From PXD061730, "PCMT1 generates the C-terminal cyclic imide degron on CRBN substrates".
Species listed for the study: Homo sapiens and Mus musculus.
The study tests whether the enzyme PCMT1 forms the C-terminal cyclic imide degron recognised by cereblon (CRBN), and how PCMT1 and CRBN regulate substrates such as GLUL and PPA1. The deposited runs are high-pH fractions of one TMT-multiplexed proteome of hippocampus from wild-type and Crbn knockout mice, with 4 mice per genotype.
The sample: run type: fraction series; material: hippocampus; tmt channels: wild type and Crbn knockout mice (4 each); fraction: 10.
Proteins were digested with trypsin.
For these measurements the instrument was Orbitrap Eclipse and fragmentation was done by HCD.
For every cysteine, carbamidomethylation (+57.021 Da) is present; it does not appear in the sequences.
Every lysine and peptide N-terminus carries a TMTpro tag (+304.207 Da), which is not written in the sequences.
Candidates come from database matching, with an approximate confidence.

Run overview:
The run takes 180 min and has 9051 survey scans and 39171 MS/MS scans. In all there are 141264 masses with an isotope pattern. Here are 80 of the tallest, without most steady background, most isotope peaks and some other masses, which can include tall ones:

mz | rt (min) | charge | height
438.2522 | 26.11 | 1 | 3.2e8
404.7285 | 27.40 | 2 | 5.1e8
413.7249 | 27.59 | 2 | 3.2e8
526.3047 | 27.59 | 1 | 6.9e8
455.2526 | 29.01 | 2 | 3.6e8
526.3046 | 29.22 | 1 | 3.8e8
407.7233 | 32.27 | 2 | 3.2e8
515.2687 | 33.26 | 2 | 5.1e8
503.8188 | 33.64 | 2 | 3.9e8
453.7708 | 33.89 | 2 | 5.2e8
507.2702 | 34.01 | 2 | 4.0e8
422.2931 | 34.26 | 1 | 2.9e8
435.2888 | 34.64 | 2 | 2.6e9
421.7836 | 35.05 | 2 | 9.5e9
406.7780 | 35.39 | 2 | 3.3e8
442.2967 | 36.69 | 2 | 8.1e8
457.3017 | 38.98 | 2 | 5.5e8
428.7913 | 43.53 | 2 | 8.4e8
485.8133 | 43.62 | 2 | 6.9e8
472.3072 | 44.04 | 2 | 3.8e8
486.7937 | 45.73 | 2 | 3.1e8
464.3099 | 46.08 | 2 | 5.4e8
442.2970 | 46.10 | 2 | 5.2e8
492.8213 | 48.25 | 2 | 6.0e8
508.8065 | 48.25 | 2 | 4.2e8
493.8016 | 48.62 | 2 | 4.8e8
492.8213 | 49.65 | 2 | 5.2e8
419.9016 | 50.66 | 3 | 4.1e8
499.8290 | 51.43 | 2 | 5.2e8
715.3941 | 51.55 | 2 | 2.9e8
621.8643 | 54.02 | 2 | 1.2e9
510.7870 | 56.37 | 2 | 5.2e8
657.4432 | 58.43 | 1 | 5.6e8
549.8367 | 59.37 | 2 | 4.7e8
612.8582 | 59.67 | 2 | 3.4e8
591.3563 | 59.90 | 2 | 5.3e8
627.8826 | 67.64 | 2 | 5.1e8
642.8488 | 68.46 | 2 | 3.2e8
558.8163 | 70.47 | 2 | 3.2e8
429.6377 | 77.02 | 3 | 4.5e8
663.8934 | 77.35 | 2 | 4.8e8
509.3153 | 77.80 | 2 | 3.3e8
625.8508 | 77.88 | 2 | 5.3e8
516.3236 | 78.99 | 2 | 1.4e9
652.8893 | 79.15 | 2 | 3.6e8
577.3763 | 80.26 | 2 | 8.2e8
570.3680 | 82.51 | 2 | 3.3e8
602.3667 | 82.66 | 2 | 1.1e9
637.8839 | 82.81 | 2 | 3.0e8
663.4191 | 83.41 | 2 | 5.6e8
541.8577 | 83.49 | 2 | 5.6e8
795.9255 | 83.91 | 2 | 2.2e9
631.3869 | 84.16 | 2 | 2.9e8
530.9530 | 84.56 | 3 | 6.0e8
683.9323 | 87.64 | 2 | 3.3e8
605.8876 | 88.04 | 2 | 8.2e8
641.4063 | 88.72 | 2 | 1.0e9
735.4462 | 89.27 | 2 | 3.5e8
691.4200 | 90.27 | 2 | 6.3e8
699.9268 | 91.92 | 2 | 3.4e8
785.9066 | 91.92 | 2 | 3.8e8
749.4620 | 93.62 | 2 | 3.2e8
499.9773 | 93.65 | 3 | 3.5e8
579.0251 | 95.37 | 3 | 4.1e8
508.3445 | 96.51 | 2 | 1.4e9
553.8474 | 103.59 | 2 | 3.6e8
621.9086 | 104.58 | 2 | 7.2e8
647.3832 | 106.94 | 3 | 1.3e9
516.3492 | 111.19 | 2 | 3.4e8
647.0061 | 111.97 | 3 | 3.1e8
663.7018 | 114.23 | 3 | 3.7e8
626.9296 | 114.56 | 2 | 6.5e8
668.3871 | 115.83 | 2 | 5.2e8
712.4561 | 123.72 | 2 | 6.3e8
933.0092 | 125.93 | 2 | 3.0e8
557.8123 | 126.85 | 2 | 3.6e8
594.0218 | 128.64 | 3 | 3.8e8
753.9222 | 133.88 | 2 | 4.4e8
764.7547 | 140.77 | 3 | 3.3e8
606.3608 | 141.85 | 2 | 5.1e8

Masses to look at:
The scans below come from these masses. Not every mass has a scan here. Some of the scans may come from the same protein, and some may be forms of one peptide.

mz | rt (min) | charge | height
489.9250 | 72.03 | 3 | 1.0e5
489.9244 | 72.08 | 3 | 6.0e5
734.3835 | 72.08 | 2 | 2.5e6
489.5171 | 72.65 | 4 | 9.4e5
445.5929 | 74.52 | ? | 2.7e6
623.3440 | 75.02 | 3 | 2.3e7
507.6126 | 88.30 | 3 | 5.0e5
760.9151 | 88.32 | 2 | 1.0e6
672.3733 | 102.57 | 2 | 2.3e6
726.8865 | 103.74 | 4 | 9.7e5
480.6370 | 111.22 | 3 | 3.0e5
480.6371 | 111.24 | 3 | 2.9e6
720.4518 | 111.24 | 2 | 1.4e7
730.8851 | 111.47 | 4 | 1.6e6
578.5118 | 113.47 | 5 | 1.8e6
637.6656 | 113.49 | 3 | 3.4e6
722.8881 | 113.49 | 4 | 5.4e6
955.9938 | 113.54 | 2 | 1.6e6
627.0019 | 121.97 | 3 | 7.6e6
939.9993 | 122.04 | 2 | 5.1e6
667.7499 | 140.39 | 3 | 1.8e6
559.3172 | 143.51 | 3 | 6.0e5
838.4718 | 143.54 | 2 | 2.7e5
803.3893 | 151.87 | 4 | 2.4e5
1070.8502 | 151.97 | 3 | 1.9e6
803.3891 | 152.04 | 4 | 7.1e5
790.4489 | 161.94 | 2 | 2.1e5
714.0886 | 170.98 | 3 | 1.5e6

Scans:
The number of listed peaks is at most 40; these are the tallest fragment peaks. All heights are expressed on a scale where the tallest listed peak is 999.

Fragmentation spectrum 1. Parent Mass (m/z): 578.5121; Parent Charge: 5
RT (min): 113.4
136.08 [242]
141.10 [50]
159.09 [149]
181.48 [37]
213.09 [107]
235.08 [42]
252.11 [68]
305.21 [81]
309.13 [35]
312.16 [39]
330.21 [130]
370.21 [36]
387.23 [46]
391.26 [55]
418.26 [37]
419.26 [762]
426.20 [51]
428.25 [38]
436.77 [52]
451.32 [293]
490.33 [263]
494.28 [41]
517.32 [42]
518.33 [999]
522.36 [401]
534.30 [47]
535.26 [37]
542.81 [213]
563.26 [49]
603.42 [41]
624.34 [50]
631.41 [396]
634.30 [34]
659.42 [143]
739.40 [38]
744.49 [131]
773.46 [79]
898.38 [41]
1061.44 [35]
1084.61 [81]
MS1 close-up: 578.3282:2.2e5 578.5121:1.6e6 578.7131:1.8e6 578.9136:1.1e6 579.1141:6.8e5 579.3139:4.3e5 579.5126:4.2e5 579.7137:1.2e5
Annotation:
b2	518.33
b1	419.26
y2	522.36
b3	631.41
y1	451.32
a2	490.33
Y immonium	136.08
y7^2	542.81
W immonium	159.09
y3	659.42
b4	744.49
y3^2	330.21
internal PD	213.09
whole tag	305.21
y7	1084.61
y4	773.46
internal NH	252.11
a1	391.26
y5^2	436.77
internal PDVN	426.20
y8^2	624.34
internal PDVNH	563.26
y7-NH3^2	534.30
y4^2	387.23
a3	603.42
y6^2	494.28
internal PDV	312.16
y5-NH3^2	428.25
internal GNH	309.13
internal PDVNHA	634.30
What it could be:
1. NVIIWGNHSSTQYPDVNHAK (confident, 99%)
From: Malate dehydrogenase, cytoplasmic (Mdh1, P14152)

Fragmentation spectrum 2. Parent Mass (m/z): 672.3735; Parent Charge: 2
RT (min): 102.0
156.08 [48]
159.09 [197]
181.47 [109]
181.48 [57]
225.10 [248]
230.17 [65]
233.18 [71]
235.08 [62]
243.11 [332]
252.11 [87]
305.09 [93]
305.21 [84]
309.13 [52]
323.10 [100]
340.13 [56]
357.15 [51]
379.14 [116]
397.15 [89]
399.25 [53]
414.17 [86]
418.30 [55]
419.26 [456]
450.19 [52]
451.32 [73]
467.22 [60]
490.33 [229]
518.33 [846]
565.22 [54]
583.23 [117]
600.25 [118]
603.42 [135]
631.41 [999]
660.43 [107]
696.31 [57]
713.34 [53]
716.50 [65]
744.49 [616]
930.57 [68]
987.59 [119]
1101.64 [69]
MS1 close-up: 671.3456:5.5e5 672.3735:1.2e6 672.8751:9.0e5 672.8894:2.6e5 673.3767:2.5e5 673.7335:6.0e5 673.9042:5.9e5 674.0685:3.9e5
Relative to scan 1, the neutral mass is about 1544.79 Da lighter. Shared peaks include that scan's b1, b2, b3 and b4.
Annotation:
b3	631.41
b2	518.33
b4	744.49
b1	419.26
y2	243.11
y2-H2O	225.10
a2	490.33
W immonium	159.09
a3	603.42
b6	987.59
y5	600.25
y5-NH3	583.23
y4-NH3	397.15
internal NH	252.11
y4	414.17
whole tag	305.21
b7	1101.64
b5	930.57
a4	716.50
y6-NH3	696.31
y3-NH3	340.13
y6	713.34
internal GNH	309.13
y3	357.15
What it could be:
1. NVIIWGNHS (confident, 99%)
From: Malate dehydrogenase, cytoplasmic (Mdh1, P14152)

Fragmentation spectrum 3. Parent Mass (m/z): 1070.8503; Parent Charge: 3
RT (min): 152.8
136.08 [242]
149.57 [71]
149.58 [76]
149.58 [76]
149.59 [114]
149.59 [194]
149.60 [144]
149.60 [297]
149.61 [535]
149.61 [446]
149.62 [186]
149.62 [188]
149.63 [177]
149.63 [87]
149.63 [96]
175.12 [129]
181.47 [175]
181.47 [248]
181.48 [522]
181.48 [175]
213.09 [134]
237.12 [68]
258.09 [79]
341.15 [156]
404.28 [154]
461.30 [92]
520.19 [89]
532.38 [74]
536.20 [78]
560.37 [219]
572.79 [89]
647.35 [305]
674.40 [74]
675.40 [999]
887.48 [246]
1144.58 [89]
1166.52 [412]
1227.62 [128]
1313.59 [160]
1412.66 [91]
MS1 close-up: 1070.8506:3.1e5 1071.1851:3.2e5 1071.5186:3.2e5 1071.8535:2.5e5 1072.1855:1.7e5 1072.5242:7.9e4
Annotation:
b4	675.40
y10	1166.52
y6	647.35
b6	887.48
Y immonium	136.08
b3	560.37
y11	1313.59
internal PDQ	341.15
b1	404.28
internal DP	213.09
y1	175.12
b9-H2O	1227.62
b2	461.30
y12	1412.66
b8	1144.58
internal PCFD	520.19
internal PC	258.09
a3	532.38
What it could be:
1. VGVDPDQETYINYVFPCFDSAQSVR (fairly confident, 90%)
From: Leucine-rich PPR motif-containing protein, mitochondrial (Lrpprc, Q6PB66)

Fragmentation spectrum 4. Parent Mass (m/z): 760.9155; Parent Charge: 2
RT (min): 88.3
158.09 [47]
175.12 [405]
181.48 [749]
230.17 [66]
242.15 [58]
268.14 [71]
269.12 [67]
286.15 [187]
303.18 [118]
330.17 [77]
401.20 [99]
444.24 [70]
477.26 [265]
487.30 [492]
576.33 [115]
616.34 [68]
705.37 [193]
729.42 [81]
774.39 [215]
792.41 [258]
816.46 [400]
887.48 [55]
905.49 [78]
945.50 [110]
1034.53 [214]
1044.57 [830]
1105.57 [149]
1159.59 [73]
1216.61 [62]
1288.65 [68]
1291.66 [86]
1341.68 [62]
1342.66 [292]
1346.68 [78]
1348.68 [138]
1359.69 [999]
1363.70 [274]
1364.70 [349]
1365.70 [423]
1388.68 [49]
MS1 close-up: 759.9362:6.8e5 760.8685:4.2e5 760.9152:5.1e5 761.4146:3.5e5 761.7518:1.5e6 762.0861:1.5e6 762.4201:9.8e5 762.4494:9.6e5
Annotation:
y9	1044.57
y4	487.30
y1	175.12
y7	816.46
b2	477.26
b5	792.41
b5-H2O	774.39
b7	1034.53
b4	705.37
y2-NH3	286.15
b8	1105.57
y2	303.18
b3	576.33
y8	945.50
internal SIEA	401.20
y6	729.42
b6	905.49
internal ESI	330.17
y10	1159.59
y5	616.34
internal IQ	242.15
b6-H2O	887.48
y1-NH3	158.09
What it could be:
1. GDVESIEAIQR (confident, 99%)
From: Leucine-rich PPR motif-containing protein, mitochondrial (Lrpprc, Q6PB66)

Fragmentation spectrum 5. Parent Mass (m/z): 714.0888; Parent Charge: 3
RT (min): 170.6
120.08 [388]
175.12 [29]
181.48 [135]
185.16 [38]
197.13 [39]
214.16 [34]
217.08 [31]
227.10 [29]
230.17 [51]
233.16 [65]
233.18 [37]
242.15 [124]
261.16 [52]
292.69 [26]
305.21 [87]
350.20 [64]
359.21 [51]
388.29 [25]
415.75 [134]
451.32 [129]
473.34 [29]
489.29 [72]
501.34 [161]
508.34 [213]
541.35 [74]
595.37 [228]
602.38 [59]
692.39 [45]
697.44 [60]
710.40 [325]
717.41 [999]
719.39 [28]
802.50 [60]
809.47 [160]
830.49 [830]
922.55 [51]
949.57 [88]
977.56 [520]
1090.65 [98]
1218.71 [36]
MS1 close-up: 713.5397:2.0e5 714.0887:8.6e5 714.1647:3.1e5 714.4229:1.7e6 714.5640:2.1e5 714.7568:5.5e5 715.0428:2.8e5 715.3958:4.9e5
Annotation:
b4	717.41
b5	830.49
b6	977.56
F immonium	120.08
y4	710.40
y3	595.37
y2	508.34
b2	501.34
y5	809.47
y1	451.32
internal LQ	242.15
b7	1090.65
a6	949.57
whole tag	305.21
internal LF-CO	233.16
a5	802.50
b3	602.38
internal LF	261.16
y6	922.55
y4-H2O	692.39
b8	1218.71
internal LQ-CO	214.16
internal TD	217.08
a2	473.34
What it could be:
1. PVTDLFLQLVDSGK (confident, 99%)
From: Leucine-rich PPR motif-containing protein, mitochondrial (Lrpprc, Q6PB66)

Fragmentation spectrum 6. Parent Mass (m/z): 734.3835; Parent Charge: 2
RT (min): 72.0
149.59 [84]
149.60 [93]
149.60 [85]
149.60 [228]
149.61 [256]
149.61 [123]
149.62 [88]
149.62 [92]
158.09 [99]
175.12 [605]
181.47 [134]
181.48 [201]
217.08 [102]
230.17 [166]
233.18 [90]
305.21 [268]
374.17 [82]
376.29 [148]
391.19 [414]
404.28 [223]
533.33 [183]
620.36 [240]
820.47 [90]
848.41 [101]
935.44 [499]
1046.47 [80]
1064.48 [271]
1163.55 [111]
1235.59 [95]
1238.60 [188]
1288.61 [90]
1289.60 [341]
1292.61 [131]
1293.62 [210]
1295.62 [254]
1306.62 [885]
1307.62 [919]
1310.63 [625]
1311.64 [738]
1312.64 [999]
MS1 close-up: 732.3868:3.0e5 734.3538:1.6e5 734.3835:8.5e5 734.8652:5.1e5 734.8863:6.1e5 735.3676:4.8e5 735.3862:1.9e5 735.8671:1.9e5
Annotation:
y1	175.12
y8	935.44
y3	391.19
y9	1064.48
whole tag	305.21
b3	620.36
b1	404.28
b2	533.33
a1	376.29
y7	848.41
y1-NH3	158.09
b5	820.47
y3-NH3	374.17
y9-H2O	1046.47
What it could be:
1. VESLSQESER (confident, 99%)
From: Charged multivesicular body protein 7 (Chmp7, Q8R1T1)

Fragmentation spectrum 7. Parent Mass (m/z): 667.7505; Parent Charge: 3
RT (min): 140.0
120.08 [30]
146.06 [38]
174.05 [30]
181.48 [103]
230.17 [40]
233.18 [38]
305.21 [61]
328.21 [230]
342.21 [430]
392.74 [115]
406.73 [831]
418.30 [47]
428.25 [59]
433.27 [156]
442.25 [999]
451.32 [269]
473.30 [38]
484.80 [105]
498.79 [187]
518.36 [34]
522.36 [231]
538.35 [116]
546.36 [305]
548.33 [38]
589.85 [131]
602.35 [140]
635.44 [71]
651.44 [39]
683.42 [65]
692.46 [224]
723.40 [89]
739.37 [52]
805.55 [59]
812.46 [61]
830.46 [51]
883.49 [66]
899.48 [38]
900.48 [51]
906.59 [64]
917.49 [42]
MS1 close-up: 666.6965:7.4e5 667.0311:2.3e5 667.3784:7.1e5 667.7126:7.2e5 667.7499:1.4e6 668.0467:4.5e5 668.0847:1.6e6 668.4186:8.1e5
Annotation:
b5^2	442.25
b4^2	406.73
b3^2	342.21
b2	546.36
y1	451.32
y2	522.36
y4	692.46
b6^2	498.79
b1	433.27
b8-H2O^2	589.85
y3	635.44
b5	883.49
b3	683.42
y6	906.59
whole tag	305.21
b4	812.46
y5	805.55
b7^2	548.33
a2	518.36
What it could be:
1. QLHEAIVTLGLAK (confident, 99%)
From: Leucine-rich PPR motif-containing protein, mitochondrial (Lrpprc, Q6PB66)

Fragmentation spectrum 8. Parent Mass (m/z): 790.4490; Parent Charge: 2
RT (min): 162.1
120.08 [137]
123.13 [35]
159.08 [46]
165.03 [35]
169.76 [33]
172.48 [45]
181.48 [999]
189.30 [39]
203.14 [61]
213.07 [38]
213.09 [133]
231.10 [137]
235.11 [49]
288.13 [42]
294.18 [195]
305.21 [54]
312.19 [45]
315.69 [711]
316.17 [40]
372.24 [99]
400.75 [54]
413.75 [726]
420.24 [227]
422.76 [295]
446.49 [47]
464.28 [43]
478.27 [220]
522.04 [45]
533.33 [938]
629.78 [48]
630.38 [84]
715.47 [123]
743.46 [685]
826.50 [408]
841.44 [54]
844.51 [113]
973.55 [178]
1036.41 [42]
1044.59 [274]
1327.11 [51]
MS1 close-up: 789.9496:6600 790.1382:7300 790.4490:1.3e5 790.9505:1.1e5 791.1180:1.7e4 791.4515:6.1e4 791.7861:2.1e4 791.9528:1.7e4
Annotation:
b2	533.33
b4	743.46
b5-H2O	826.50
b7	1044.59
b1	420.24
internal PIT-H2O	294.18
b6	973.55
F immonium	120.08
internal TE	231.10
internal TE-H2O	213.09
a4	715.47
b5	844.51
b3	630.38
y2	203.14
whole tag	305.21
internal FS	235.11
internal SA	159.08
internal PIT	312.19
What it could be:
1. DLPITEAVFSAL (confident, 99%)
From: Leucine-rich PPR motif-containing protein, mitochondrial (Lrpprc, Q6PB66)

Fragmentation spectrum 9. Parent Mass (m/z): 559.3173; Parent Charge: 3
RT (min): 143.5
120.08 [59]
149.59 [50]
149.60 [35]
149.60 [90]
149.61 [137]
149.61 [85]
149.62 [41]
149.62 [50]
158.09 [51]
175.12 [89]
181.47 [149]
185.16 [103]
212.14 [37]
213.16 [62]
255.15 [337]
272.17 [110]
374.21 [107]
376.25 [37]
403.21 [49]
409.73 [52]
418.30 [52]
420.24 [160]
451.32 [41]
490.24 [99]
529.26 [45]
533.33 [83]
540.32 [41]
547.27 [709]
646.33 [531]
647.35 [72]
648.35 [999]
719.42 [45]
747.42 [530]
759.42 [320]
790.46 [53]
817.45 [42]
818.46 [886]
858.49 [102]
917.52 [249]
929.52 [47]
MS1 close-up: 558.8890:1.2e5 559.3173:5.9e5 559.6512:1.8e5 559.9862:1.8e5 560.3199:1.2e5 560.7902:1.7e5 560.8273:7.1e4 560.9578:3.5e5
Annotation:
b3	648.35
b5	818.46
y5	547.27
y6	646.33
b4	747.42
y2-NH3	255.15
y7	759.42
b6	917.52
b1	420.24
y2	272.17
internal VL-CO	185.16
y8	858.49
y4	490.24
y1	175.12
b2	533.33
internal VL	213.16
a5	790.46
y1-NH3	158.09
y3	403.21
y9	929.52
a4	719.42
y5-H2O	529.26
What it could be:
1. DLDVAVLVGSMPR (confident, 99%)
From: Malate dehydrogenase, cytoplasmic (Mdh1, P14152)

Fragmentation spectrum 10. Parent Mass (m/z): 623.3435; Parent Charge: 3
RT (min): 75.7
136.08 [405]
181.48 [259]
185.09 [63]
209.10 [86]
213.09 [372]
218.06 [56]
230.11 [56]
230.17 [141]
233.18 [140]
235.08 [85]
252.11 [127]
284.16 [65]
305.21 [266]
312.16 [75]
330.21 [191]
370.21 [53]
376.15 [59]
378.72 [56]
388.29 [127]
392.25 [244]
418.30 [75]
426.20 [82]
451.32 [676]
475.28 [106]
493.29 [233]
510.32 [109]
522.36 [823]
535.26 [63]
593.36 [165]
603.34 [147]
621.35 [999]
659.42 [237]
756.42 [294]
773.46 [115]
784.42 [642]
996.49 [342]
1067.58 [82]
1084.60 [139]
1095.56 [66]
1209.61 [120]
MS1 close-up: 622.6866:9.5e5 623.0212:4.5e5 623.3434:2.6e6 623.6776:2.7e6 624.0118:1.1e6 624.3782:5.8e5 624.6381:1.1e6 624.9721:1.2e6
Relative to scan 1, the neutral mass is about 1020.52 Da lighter. Recurring here: scan 1's y1, y2, y3, y3^2, y4 and y7.
Annotation:
b3	621.35
y2	522.36
y1	451.32
b4	784.42
Y immonium	136.08
internal PD	213.09
b6	996.49
a4	756.42
whole tag	305.21
b1	392.25
y3	659.42
b2	493.29
y3^2	330.21
a3	593.36
b3-H2O	603.34
y7	1084.60
internal NH	252.11
b8	1209.61
y4	773.46
b2-H2O	475.28
internal HA	209.10
internal PDVN	426.20
y7-NH3	1067.58
internal PDV	312.16
b7	1095.56
internal PD-CO	185.09
internal YPD	376.15
internal TQ	230.11
y4-NH3^2	378.72
What it could be:
1. STQYPDVNHAK (confident, 99%)
From: Malate dehydrogenase, cytoplasmic (Mdh1, P14152)

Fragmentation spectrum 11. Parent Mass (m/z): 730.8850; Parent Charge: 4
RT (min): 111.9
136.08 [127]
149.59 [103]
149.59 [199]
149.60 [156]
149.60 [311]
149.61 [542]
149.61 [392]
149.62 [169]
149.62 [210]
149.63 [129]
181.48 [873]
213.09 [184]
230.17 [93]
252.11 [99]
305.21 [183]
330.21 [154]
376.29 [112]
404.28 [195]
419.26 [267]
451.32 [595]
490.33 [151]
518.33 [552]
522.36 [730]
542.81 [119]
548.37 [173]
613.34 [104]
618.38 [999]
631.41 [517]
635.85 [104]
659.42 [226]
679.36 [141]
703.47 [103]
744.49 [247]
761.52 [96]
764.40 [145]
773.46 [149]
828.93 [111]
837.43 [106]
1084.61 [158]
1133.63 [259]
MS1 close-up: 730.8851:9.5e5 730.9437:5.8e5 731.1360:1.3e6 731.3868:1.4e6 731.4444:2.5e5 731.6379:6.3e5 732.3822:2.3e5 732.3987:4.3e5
Relative to scan 1, this peptide measures about 31.99 Da heavier. The peaks in common include that scan's b4, y1, y2, y3, y3^2, y4, y7 and y7^2.
Annotation:
y2	522.36
y1	451.32
b2	518.33
b3	631.41
b1	419.26
b7	1133.63
b4	744.49
y3	659.42
internal PD	213.09
whole tag	305.21
y7	1084.61
y3^2	330.21
a2	490.33
y4	773.46
b11-H2O^2	764.40
b9^2	679.36
Y immonium	136.08
y7^2	542.81
b12-NH3^2	828.93
b12^2	837.43
b8^2	635.85
internal NH	252.11
What it could be:
1. NVIIW[+31.9898]GNHSSTQYPDVNHAK (fairly confident, 85%)
From: Malate dehydrogenase, cytoplasmic (Mdh1, P14152)

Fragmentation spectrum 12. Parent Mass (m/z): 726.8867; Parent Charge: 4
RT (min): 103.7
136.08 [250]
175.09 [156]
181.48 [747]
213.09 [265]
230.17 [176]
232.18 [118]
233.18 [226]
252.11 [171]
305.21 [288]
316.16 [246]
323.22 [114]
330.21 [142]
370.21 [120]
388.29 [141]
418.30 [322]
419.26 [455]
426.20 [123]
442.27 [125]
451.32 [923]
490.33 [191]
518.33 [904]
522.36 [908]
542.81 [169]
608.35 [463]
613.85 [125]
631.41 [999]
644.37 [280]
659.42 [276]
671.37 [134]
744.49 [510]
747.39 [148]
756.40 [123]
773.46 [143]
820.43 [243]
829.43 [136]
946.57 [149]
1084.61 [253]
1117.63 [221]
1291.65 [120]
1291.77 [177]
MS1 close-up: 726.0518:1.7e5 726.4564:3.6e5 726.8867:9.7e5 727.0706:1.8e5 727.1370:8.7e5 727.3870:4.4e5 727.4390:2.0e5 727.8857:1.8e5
Against scan 1, the neutral mass is about 15.99 Da heavier. The peaks in common include scan 1's b4, y1, y2, y3, y3^2, y4, y7 and y7^2.
Annotation:
b3	631.41
y1	451.32
y2	522.36
b2	518.33
b4	744.49
b1	419.26
whole tag	305.21
y3	659.42
internal PD	213.09
y7	1084.61
Y immonium	136.08
b12-H2O^2	820.43
b7	1117.63
a2	490.33
internal NH	252.11
y7^2	542.81
b5	946.57
y4	773.46
y3^2	330.21
b12^2	829.43
b9^2	671.37
internal PDVN	426.20
b11-H2O^2	756.40
What it could be:
1. NVIIW[+15.9949]GNHSSTQYPDVNHAK (fairly confident, 90%)
From: Malate dehydrogenase, cytoplasmic (Mdh1, P14152)

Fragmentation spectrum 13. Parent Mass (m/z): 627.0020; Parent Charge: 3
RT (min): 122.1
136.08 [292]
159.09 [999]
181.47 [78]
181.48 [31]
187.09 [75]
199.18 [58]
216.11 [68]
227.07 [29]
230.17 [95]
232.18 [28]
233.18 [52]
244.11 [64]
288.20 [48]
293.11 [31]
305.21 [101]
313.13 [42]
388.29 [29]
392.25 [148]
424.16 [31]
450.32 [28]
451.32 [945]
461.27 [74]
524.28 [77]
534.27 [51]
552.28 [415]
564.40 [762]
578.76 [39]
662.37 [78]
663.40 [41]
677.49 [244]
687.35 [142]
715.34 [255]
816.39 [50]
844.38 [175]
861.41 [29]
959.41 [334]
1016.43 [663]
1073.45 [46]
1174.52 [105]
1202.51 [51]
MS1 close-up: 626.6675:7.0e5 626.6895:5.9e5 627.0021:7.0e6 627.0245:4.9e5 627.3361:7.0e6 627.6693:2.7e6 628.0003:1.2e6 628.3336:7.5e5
Annotation:
W immonium	159.09
y1	451.32
y2	564.40
b6	1016.43
b2	552.28
b5	959.41
Y immonium	136.08
b3	715.34
y3	677.49
b4	844.38
b1	392.25
a3	687.35
a7	1174.52
whole tag	305.21
a2	524.28
internal GW-CO	216.11
internal GW	244.11
b2-H2O	534.27
b7	1202.51
a4	816.39
internal YE	293.11
What it could be:
1. SCYEDGWLIK (confident, 99%)
From: Glycine cleavage system H protein, mitochondrial (Gcsh, Q91WK5)

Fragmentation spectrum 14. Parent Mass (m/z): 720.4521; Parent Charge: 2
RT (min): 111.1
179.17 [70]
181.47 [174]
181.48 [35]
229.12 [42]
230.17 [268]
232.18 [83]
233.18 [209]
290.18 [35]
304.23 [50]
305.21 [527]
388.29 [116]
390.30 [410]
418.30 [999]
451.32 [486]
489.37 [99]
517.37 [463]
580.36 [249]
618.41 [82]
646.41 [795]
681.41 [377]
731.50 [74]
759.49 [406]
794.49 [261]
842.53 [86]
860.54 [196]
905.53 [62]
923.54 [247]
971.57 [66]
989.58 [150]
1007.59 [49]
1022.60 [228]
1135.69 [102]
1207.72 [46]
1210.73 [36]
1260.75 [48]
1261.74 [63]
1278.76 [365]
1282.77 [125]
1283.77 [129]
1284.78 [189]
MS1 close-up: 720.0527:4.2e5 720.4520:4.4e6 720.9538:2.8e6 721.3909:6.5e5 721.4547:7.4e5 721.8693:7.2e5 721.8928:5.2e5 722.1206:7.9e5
Annotation:
b1	418.30
b3	646.41
whole tag	305.21
y1	451.32
b2	517.37
a1	390.30
b4	759.49
y3	681.41
y4	794.49
y2	580.36
y5	923.54
y6	1022.60
b5	860.54
b6	989.58
a2	489.37
b5-H2O	842.53
a3	618.41
a4	731.50
b6-H2O	971.57
y5-H2O	905.53
internal VE	229.12
What it could be:
1. LVELTEK (confident, 99%)
From: Leucine-rich PPR motif-containing protein, mitochondrial (Lrpprc, Q6PB66)

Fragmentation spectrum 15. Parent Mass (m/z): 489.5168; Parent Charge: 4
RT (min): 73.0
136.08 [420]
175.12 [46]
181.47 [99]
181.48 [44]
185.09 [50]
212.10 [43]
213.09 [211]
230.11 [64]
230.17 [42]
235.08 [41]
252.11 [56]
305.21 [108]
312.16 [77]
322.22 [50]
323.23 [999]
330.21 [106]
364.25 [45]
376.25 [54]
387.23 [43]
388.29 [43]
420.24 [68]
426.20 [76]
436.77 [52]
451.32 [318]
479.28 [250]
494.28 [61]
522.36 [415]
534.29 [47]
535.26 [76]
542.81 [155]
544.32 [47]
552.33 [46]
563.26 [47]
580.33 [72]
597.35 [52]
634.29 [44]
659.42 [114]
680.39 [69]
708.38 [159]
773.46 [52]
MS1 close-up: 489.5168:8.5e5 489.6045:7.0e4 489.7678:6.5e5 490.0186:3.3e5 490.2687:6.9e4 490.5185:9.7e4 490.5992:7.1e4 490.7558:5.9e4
Against scan 10, the neutral mass is about 87.03 Da heavier. The peaks in common include that scan's y1, y2, y3, y3^2 and y4. Moved by the same mass: that scan's b1 to 479.28 (b2 here), b2 to 580.33 (b3 here), b3 to 708.38 (b4 here).
Annotation:
Y immonium	136.08
y2	522.36
y1	451.32
b2	479.28
internal PD	213.09
b4	708.38
y7^2	542.81
y3	659.42
whole tag	305.21
y3^2	330.21
internal PDV	312.16
internal PDVN	426.20
b3	580.33
a4	680.39
internal TQ	230.11
y6^2	494.28
internal NH	252.11
y4	773.46
y5^2	436.77
internal PD-CO	185.09
y7-NH3^2	534.29
internal PDVNH	563.26
a3	552.33
a1	364.25
internal PDVNHA	634.29
y4^2	387.23
internal TQ-H2O	212.10
What it could be:
1. SSTQYPDVNHAK (confident, 99%)
From: Malate dehydrogenase, cytoplasmic (Mdh1, P14152)

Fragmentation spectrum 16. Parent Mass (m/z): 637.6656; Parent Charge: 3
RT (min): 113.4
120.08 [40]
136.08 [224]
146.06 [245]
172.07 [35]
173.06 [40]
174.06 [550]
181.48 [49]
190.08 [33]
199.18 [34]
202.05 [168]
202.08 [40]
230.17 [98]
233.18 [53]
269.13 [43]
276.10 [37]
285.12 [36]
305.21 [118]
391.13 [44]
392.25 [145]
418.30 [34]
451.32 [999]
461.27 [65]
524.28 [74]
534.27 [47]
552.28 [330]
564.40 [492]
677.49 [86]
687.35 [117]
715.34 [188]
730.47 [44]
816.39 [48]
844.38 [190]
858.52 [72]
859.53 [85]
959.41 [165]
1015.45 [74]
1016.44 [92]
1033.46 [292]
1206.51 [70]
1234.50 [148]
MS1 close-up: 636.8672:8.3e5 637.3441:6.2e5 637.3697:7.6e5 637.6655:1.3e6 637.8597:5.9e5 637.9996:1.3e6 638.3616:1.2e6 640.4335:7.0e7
Compared with scan 13, this peptide measures about 31.99 Da heavier. The peaks in common include scan 13's b2, b3, b4, b5, b6, y1, y2 and y3. Shifted by that mass: scan 13's b7 to 1234.50.
Annotation:
y1	451.32
y2	564.40
b2	552.28
Y immonium	136.08
b4	844.38
b3	715.34
b5	959.41
b7	1234.50
b1	392.25
whole tag	305.21
a3	687.35
b6	1016.44
y3	677.49
a2	524.28
a7	1206.51
a4	816.39
b2-H2O	534.27
internal DGW[+31.9898]	391.13
internal DG	173.06
internal GW[+31.9898]	276.10
What it could be:
1. SCYEDGW[+31.9898]LIK (fairly confident, 90%)
From: Glycine cleavage system H protein, mitochondrial (Gcsh, Q91WK5)

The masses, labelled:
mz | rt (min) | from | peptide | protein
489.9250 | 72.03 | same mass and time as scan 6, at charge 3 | VESLSQESER | Chmp7
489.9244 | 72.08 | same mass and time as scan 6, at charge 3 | VESLSQESER | Chmp7
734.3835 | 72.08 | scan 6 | VESLSQESER | Chmp7
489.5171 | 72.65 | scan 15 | SSTQYPDVNHAK | Mdh1
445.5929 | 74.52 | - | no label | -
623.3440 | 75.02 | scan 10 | STQYPDVNHAK | Mdh1
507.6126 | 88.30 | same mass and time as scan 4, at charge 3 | GDVESIEAIQR | Lrpprc
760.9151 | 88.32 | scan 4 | GDVESIEAIQR | Lrpprc
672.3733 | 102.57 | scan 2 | NVIIWGNHS | Mdh1
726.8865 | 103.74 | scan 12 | NVIIW[+15.9949]GNHSSTQYPDVNHAK | Mdh1
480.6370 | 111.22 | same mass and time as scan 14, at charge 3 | LVELTEK | Lrpprc
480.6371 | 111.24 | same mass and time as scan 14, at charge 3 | LVELTEK | Lrpprc
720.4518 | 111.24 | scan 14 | LVELTEK | Lrpprc
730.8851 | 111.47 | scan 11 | NVIIW[+31.9898]GNHSSTQYPDVNHAK | Mdh1
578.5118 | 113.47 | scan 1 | NVIIWGNHSSTQYPDVNHAK | Mdh1
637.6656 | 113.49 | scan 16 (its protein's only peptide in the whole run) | SCYEDGW[+31.9898]LIK | Gcsh (rests on one peptide)
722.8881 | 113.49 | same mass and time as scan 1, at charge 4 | NVIIWGNHSSTQYPDVNHAK | Mdh1
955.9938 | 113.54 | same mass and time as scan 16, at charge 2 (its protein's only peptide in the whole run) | SCYEDGW[+31.9898]LIK | Gcsh (rests on one peptide)
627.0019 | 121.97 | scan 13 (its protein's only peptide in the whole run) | SCYEDGWLIK | Gcsh (rests on one peptide)
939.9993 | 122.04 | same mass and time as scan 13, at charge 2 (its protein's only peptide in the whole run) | SCYEDGWLIK | Gcsh (rests on one peptide)
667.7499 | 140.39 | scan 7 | QLHEAIVTLGLAK | Lrpprc
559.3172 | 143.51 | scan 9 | DLDVAVLVGSMPR | Mdh1
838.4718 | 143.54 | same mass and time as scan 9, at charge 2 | DLDVAVLVGSMPR | Mdh1
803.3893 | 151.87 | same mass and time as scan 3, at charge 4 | VGVDPDQETYINYVFPCFDSAQSVR | Lrpprc
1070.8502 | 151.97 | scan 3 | VGVDPDQETYINYVFPCFDSAQSVR | Lrpprc
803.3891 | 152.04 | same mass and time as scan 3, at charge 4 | VGVDPDQETYINYVFPCFDSAQSVR | Lrpprc
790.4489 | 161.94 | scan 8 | DLPITEAVFSAL | Lrpprc
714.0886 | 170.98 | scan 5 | PVTDLFLQLVDSGK | Lrpprc

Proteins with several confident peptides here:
- Scans 1, 2, 9, 10, 11, 12 and 15: 5 peptides of Malate dehydrogenase, cytoplasmic (Mdh1, P14152). These scans cover residues 80-92 and 180-199 of its 334 residues.
- Scans 3, 4, 5, 7, 8 and 14: 6 peptides of Leucine-rich PPR motif-containing protein, mitochondrial (Lrpprc, Q6PB66). These scans cover residues 226-237, 467-491, 806-818, 941-947, 1152-1162 and 1251-1264 of its 1392 residues.